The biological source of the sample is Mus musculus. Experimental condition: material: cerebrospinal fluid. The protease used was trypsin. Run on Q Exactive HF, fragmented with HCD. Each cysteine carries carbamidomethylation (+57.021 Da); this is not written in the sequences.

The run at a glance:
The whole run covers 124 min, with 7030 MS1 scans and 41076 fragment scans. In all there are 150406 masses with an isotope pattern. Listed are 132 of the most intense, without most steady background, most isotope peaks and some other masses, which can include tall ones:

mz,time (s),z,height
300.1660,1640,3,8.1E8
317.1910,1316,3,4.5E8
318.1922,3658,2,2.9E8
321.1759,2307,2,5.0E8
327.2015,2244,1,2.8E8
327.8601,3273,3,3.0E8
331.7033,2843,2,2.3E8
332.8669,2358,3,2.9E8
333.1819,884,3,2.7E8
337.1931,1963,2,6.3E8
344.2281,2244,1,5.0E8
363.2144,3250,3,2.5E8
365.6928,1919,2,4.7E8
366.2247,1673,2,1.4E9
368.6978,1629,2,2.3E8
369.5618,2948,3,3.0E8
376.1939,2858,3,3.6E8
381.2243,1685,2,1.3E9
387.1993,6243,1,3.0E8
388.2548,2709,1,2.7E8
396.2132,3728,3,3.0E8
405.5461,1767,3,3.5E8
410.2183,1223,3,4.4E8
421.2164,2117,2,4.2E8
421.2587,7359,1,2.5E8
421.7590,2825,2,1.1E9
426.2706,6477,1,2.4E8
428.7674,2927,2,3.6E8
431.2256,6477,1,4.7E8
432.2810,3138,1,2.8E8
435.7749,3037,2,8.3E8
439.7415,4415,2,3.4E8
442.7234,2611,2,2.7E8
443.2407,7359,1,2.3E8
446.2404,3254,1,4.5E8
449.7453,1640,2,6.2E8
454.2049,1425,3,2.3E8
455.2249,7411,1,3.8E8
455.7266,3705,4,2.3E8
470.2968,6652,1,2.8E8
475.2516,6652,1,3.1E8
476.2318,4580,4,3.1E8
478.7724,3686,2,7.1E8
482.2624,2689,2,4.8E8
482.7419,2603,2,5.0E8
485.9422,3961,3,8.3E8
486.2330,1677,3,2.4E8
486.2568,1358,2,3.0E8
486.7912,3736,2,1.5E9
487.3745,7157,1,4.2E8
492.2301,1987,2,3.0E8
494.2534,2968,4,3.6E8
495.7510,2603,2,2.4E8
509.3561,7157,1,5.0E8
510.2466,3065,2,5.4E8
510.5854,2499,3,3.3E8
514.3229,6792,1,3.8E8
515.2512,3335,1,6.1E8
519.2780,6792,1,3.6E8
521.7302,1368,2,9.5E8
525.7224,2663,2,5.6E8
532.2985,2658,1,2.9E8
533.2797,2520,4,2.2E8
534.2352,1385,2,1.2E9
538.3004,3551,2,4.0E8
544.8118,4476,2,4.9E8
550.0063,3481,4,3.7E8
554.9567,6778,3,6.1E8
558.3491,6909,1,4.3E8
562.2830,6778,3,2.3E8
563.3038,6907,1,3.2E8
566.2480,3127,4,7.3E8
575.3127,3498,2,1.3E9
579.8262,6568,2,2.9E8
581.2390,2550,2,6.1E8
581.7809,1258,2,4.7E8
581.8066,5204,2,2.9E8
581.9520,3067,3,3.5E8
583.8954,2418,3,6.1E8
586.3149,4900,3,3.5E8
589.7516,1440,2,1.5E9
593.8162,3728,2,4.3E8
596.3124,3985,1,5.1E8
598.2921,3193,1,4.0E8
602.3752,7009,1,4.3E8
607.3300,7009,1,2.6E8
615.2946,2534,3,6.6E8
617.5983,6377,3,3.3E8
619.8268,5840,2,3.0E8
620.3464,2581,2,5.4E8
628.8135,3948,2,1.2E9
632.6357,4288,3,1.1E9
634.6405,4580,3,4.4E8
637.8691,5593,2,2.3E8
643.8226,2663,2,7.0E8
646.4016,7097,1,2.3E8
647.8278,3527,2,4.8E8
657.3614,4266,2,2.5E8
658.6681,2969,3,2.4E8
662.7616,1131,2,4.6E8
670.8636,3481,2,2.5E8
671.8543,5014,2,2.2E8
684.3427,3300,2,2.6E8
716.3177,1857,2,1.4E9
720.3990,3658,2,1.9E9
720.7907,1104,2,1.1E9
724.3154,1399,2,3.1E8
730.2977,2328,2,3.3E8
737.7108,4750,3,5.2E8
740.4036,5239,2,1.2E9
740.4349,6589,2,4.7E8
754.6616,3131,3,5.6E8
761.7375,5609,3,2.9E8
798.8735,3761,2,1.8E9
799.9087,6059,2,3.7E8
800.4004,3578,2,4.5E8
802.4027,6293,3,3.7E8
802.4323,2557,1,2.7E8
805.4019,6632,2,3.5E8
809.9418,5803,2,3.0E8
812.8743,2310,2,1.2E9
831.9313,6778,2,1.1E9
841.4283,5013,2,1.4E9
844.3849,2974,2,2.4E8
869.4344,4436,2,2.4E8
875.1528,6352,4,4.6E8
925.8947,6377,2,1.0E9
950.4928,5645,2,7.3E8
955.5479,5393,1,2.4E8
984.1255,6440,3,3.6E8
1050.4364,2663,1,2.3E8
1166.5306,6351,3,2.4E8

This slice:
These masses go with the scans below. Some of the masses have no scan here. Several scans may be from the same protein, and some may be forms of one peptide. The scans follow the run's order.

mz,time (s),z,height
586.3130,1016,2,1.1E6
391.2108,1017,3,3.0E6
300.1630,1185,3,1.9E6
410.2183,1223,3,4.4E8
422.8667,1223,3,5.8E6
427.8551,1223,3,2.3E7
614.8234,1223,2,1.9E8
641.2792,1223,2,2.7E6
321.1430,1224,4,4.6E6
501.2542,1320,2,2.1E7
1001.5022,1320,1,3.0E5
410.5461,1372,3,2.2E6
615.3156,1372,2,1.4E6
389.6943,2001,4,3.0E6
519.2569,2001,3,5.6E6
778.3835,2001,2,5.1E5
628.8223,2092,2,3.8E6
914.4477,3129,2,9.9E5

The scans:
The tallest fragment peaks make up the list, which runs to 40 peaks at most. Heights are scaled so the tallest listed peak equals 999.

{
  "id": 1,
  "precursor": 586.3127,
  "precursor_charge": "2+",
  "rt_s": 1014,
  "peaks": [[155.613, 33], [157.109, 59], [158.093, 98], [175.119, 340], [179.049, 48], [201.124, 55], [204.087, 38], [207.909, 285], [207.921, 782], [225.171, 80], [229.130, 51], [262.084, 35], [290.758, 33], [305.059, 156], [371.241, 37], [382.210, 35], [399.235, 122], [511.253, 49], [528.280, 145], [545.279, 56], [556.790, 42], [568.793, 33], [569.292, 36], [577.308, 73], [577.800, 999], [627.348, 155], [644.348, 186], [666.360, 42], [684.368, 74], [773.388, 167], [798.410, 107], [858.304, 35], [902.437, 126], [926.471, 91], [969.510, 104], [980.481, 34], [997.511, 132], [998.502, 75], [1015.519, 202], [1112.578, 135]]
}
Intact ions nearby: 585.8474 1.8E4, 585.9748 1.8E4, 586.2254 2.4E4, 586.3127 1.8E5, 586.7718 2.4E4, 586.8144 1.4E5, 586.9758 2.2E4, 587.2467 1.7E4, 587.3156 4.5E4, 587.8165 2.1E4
Peak identities: y1 = 175.119, y5 = 545.279, y6 = 644.348, y7 = 773.388, y8 = 902.437, y9 = 1015.519, b3 = 399.235, b4 = 528.280, b5 = 627.348, b6 = 684.368, b7 = 798.410, b8 = 926.471, b9 = 997.511, y1-H2O = 157.109, y1-NH3 = 158.093, y2-NH3 = 229.130, b3-NH3 = 382.210, b4-NH3 = 511.253, b6-H2O = 666.360, b9-NH3 = 980.481, a3 = 371.241, a9 = 969.510, precursor-H2O++ = 577.308, precursor-NH3++ = 577.800
Peptide candidates:
1) RLEEVGNQAR (confidence 0.99)

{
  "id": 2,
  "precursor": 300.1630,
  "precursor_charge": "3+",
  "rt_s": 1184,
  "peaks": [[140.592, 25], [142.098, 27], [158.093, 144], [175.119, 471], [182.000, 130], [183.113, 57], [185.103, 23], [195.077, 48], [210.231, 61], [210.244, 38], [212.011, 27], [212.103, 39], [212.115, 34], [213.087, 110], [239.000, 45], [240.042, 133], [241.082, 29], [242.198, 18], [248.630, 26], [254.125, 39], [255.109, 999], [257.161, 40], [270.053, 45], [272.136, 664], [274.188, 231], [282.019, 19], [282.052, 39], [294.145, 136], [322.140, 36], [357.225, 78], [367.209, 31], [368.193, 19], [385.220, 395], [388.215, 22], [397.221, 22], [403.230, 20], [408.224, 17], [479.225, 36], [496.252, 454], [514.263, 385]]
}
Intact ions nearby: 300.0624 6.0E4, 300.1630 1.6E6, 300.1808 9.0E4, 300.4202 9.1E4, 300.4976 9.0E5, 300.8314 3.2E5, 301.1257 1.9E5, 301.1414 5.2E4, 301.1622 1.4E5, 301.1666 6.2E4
Peak identities: y1 = 175.119, y2 = 274.188, y3 = 403.230, y4 = 514.263, b2 = 272.136, b3 = 385.220, b4 = 496.252, b4++ = 248.630, y1-NH3 = 158.093, y2-NH3 = 257.161, b2-H2O = 254.125, b2-NH3 = 255.109, b3-H2O = 367.209, b3-NH3 = 368.193, b4-NH3 = 479.225, a3 = 357.225, int. E[Dehydrated]E-CO = 213.087, int. E[Dehydrated]E = 241.082
Peptide candidates:
1) DRLE[Dehydrated]EVR (confidence 0.85)

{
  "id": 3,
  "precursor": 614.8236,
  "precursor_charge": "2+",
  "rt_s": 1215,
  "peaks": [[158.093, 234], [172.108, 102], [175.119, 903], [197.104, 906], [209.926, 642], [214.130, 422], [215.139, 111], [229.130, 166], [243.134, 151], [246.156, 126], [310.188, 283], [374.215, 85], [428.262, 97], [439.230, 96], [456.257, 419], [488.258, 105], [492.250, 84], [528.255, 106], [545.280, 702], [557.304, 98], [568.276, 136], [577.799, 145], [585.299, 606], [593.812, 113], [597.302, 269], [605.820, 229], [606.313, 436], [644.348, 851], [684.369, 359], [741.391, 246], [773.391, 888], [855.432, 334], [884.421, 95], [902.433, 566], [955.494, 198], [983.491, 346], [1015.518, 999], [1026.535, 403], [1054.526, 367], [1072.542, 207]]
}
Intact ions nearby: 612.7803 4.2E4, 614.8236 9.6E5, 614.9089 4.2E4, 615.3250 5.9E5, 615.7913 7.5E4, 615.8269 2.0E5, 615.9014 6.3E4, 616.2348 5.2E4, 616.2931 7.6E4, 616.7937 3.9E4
Relative to scan 1, the neutral mass is about 57.02 Da heavier. Shared peaks include that scan's y1, y5, y6, y7, y8 and y9. Moved by the same mass: that scan's b3 to 456.257 (b4 here), b4 to 585.299 (b5 here), b5 to 684.369 (b6 here), b6 to 741.391 (b7 here), b7 to 855.432 (b8 here).
Peak identities: y1 = 175.119, y2 = 246.156, y3 = 374.215, y4 = 488.258, y5 = 545.280, y6 = 644.348, y7 = 773.391, y8 = 902.433, y9 = 1015.518, b2 = 214.130, b4 = 456.257, b5 = 585.299, b6 = 684.369, b7 = 741.391, b8 = 855.432, b9 = 983.491, b9++ = 492.250, b10 = 1054.526, y1-NH3 = 158.093, y2-NH3 = 229.130, y5-NH3 = 528.255, y8-H2O = 884.421, y10-NH3++ = 577.799, b2-NH3 = 197.104, b3-NH3 = 310.188, b4-NH3 = 439.230, b5-NH3 = 568.276, a4 = 428.262, a5 = 557.304, a9 = 955.494, a10 = 1026.535, precursor-H2O++ = 605.820, precursor-NH3++ = 606.313, int. LE-CO = 215.139, int. LE = 243.134
Peptide candidates:
1) GRLEEVGNQAR (confidence 0.99)

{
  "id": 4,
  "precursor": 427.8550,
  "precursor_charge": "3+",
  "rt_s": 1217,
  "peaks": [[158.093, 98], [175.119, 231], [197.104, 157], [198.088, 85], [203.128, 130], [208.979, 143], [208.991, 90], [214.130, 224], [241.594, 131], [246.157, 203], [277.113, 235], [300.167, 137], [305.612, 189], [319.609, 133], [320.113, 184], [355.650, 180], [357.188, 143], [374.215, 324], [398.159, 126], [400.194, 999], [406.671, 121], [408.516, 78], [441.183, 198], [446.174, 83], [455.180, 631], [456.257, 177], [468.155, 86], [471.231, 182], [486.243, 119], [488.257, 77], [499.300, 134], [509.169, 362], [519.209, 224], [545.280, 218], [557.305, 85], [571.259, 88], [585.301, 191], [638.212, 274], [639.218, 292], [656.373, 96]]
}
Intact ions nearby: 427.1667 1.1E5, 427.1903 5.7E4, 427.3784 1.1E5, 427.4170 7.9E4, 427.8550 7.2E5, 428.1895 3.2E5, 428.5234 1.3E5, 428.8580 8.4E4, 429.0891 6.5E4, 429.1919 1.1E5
Compared with scan 3, the neutral mass is about 52.91 Da heavier. The peaks in common include scan 3's b2, y1, y2, y3, y4 and y5. Shifted by that mass: that scan's b4 to 509.169, b5 to 638.212.
Peak identities: y1 = 175.119, y2 = 246.157, y3 = 374.215, y4 = 488.257, y5 = 545.280, b2 = 214.130, b4 = 509.169, b5 = 638.212, b5++ = 319.609, y1-NH3 = 158.093, y3-NH3 = 357.188, y4-NH3 = 471.231, b2-NH3 = 197.104
Peptide candidates:
1) GRLEEVGNQAR and an iron(III) ion in place of three protons (+52.911 Da), position not fixed by the fragments (confidence 0.90)

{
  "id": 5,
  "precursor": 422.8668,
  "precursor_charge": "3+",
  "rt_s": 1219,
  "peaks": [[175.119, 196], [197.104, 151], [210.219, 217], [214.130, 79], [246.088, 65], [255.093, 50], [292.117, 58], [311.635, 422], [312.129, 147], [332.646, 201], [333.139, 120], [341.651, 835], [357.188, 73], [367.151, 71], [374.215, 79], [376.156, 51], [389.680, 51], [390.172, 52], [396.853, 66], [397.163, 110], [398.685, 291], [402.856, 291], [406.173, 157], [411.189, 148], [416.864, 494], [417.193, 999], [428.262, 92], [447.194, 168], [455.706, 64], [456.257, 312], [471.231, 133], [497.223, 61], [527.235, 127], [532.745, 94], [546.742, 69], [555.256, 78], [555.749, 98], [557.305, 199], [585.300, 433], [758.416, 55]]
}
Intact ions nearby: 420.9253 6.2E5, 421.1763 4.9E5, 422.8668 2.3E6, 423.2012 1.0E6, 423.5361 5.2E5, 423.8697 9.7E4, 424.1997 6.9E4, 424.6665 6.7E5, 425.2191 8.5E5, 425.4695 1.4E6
Peak identities: no ion series assigned
Peptide candidates: none found

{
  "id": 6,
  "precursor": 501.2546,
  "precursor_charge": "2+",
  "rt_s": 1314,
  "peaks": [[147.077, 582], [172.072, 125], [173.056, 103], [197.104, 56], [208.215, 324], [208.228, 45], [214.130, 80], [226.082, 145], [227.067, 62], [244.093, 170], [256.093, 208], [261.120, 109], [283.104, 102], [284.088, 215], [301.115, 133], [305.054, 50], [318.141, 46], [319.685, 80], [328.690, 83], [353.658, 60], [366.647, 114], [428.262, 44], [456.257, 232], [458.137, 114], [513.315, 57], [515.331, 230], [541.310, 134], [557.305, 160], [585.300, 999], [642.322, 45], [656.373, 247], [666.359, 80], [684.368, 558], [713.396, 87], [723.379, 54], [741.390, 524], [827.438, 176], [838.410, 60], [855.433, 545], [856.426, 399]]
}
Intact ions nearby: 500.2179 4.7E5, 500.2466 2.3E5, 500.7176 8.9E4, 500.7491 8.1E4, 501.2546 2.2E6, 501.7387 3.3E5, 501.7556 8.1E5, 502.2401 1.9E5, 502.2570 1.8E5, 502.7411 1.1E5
Compared with scan 3, this peptide measures about 227.14 Da lighter. The peaks in common include scan 3's b2, b4, b5, b6, b7 and b8. Shifted by that mass: that scan's y3 to 147.077 (y1 here), y4 to 261.120 (y2 here), y5 to 318.141 (y3 here).
Peak identities: y1 = 147.077, y2 = 261.120, y3 = 318.141, b2 = 214.130, b4 = 456.257, b5 = 585.300, b6 = 684.368, b7 = 741.390, b8 = 855.433, y2-NH3 = 244.093, y3-NH3 = 301.115, b2-NH3 = 197.104, b6-H2O = 666.359, b7-H2O = 723.379, b8-NH3 = 838.410, a4 = 428.262, a5 = 557.305, a6 = 656.373, a7 = 713.396, a8 = 827.438, int. GN = 172.072
Peptide candidates:
1) GRLEEVGNQ (confidence 0.99)

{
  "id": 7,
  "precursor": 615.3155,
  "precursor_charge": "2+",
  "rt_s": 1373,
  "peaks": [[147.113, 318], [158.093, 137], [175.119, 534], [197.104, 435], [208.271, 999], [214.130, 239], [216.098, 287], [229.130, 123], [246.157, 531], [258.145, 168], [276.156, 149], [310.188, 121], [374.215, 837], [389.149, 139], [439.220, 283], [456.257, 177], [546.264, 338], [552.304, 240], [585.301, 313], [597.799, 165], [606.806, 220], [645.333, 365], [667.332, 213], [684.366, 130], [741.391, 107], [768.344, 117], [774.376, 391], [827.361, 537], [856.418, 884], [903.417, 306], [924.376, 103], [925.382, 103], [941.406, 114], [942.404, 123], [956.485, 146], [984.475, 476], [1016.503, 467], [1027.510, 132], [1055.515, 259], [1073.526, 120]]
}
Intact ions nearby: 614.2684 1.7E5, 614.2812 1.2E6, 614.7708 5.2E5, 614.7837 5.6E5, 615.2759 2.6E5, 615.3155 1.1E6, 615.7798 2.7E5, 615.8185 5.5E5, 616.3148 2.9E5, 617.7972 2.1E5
Against scan 3, this peptide measures about 0.98 Da heavier. The peaks in common include scan 3's b2, b4, b5, b6, b7, y1, y2 and y3. Shifted by that mass: that scan's b8 to 856.418, b9 to 984.475, b10 to 1055.515, y5 to 546.264, y6 to 645.333.
Peak identities: y1 = 175.119, y2 = 246.157, y3 = 374.215, y5 = 546.264, y6 = 645.333, y7 = 774.376, y8 = 903.417, y9 = 1016.503, b2 = 214.130, b4 = 456.257, b5 = 585.301, b6 = 684.366, b7 = 741.391, b8 = 856.418, b9 = 984.475, b10 = 1055.515, y1-NH3 = 158.093, y2-NH3 = 229.130, b2-NH3 = 197.104, b3-NH3 = 310.188, a9 = 956.485, precursor-NH3++ = 606.806
Peptide candidates:
1) GRLEEVGN[Deamidated]QAR (confidence 0.99)

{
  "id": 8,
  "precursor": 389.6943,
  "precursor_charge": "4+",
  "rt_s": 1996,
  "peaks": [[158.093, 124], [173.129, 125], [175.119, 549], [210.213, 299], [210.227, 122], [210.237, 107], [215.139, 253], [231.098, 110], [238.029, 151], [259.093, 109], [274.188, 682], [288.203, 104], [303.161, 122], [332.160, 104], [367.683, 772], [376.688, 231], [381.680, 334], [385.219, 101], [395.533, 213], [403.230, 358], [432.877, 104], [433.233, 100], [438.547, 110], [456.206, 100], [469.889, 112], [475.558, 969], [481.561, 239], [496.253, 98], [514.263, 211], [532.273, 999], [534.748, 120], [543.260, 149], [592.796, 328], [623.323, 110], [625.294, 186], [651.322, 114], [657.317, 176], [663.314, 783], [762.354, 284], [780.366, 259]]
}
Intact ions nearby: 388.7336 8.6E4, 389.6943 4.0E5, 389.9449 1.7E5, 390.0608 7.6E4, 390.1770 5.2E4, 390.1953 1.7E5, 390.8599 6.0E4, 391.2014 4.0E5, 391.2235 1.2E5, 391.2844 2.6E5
Peak identities: y1 = 175.119, y2 = 274.188, y3 = 403.230, y4 = 532.273, y5 = 663.314, y5++ = 332.160, y8++ = 543.260, y9++ = 592.796, y9+++ = 395.533, y10++ = 657.317, y10+++ = 438.547, y11+++ = 481.561, y1-NH3 = 158.093, y3-H2O = 385.219, y4-H2O = 514.263, y7-H2O++ = 456.206, y8-NH3++ = 534.748, a2 = 215.139, int. EE-CO = 231.098, int. EE = 259.093
Peptide candidates:
1) LEEVREHMEEVR (confidence 0.99)

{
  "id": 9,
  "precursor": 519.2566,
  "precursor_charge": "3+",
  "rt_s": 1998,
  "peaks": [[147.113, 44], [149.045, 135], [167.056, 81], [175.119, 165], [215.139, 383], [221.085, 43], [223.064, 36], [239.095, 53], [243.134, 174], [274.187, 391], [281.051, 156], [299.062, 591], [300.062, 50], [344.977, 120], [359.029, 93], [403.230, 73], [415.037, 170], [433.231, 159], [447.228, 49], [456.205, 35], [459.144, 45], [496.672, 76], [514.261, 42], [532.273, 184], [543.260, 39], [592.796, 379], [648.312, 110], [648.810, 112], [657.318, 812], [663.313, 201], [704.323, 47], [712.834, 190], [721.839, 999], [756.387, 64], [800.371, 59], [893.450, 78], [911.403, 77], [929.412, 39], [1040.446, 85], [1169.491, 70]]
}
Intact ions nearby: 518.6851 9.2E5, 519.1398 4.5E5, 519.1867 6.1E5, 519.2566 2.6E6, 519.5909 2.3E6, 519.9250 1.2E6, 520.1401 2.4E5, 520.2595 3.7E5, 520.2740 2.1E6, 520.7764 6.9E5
The same neutral mass as scan 8, at another charge and at about the same time. Shared peaks include scan 8's y1, y2, y3, y4, y5, y8++, y9++ and y10++.
Peak identities: y1 = 175.119, y2 = 274.187, y3 = 403.230, y4 = 532.273, y5 = 663.313, y6 = 800.371, y7 = 929.412, y8++ = 543.260, y9++ = 592.796, y10++ = 657.318, y11++ = 721.839, b2 = 243.134, b6 = 756.387, b7 = 893.450, b7++ = 447.228, y4-H2O = 514.261, y7-H2O = 911.403, y7-H2O++ = 456.205, y10-H2O++ = 648.312, y10-NH3++ = 648.810, y11-H2O++ = 712.834, a2 = 215.139
Peptide candidates:
1) LEEVREHMEEVR (confidence 0.99)

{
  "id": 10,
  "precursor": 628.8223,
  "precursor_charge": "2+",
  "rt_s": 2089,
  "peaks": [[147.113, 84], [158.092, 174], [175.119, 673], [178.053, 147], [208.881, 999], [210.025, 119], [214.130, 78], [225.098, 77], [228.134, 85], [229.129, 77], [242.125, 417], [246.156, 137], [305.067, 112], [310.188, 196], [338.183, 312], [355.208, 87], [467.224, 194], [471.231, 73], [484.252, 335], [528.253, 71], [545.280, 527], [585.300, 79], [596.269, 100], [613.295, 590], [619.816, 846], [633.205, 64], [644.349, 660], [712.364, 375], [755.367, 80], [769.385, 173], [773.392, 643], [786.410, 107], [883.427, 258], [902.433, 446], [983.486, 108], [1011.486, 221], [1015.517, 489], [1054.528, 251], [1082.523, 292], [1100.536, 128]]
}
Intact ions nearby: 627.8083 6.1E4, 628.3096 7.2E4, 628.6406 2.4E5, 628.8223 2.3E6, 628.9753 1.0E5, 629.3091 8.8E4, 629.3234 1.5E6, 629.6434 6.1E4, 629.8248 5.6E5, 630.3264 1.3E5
Against scan 3, this peptide measures about 28.00 Da heavier. Recurring here: that scan's y1, y2, y5, y6, y7, y8 and y9. Moved by the same mass: that scan's b2 to 242.125, b4 to 484.252, b5 to 613.295, b6 to 712.364, b7 to 769.385.
Peak identities: y1 = 175.119, y2 = 246.156, y5 = 545.280, y6 = 644.349, y7 = 773.392, y8 = 902.433, y9 = 1015.517, b2 = 242.125, b3 = 355.208, b4 = 484.252, b5 = 613.295, b6 = 712.364, b7 = 769.385, b8 = 883.427, b9 = 1011.486, b10 = 1082.523, y1-NH3 = 158.092, y2-NH3 = 229.129, y4-NH3 = 471.231, y5-NH3 = 528.253, b2-NH3 = 225.098, b3-NH3 = 338.183, b4-NH3 = 467.224, b5-NH3 = 596.269, a2 = 214.130, a5 = 585.300, a9 = 983.486, a10 = 1054.528, precursor-H2O++ = 619.816
Peptide candidates:
1) [Formyl]-GRLEEVGNQAR (confidence 0.90)

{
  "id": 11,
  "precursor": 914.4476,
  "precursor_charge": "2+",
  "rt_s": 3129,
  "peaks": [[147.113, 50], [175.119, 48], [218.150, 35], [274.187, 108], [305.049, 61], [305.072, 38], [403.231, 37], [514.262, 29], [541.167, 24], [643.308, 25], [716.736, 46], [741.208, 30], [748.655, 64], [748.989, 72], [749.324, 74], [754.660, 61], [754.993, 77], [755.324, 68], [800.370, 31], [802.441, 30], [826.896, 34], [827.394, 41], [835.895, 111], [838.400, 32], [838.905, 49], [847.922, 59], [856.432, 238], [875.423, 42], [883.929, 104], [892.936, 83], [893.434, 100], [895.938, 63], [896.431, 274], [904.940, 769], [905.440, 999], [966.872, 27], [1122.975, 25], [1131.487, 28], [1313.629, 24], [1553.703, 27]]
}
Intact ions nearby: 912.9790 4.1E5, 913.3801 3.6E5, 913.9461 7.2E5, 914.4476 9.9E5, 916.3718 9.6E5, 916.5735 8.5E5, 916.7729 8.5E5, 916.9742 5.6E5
Peak identities: y1 = 175.119, y2 = 274.187, y3 = 403.231, y6 = 800.370, y10 = 1313.629, y13++ = 856.432, b4 = 514.262, b5 = 643.308, b12 = 1553.703, b13++ = 826.896, y13-NH3++ = 847.922, precursor-H2O++ = 904.940, precursor-NH3++ = 905.440, b13++ isotope = 827.394
Peptide candidates:
1) DRLEEVREHMEEVR via the M+1 peak (confidence 0.99)

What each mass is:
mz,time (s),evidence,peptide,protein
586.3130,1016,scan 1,RLEEVGNQAR,Apoe
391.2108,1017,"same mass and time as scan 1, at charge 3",RLEEVGNQAR,Apoe
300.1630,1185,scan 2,DRLE[Dehydrated]EVR,Apoe
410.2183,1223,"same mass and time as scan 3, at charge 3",GRLEEVGNQAR,Apoe
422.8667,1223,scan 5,no label,-
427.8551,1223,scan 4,"GRLEEVGNQAR, carrying an iron(III) ion in place of three protons (+52.911 Da) at an undetermined site",Apoe
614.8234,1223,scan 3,GRLEEVGNQAR,Apoe
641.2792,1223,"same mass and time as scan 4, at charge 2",GRLEEVGNQAR with an iron(III) ion in place of three protons (+52.911 Da); the site is not settled,Apoe
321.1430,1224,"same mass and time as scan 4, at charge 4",GRLEEVGNQAR with an iron(III) ion in place of three protons (+52.911 Da) (unlocalised),Apoe
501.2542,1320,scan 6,GRLEEVGNQ,Apoe
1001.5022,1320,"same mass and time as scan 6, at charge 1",GRLEEVGNQ,Apoe
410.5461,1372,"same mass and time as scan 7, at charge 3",GRLEEVGN[Deamidated]QAR,Apoe
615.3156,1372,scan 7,GRLEEVGN[Deamidated]QAR,Apoe
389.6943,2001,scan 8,LEEVREHMEEVR,Apoe
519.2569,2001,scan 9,LEEVREHMEEVR,Apoe
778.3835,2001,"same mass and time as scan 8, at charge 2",LEEVREHMEEVR,Apoe
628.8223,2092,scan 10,[Formyl]-GRLEEVGNQAR,Apoe
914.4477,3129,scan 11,DRLEEVREHMEEVR via the M+1 peak,Apoe

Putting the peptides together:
- Scans 1, 2, 3, 4, 6, 7, 8, 9, 10 and 11: 6 peptides of Apolipoprotein E (Apoe, P08226). These scans cover residues 226-250 of its 311 residues.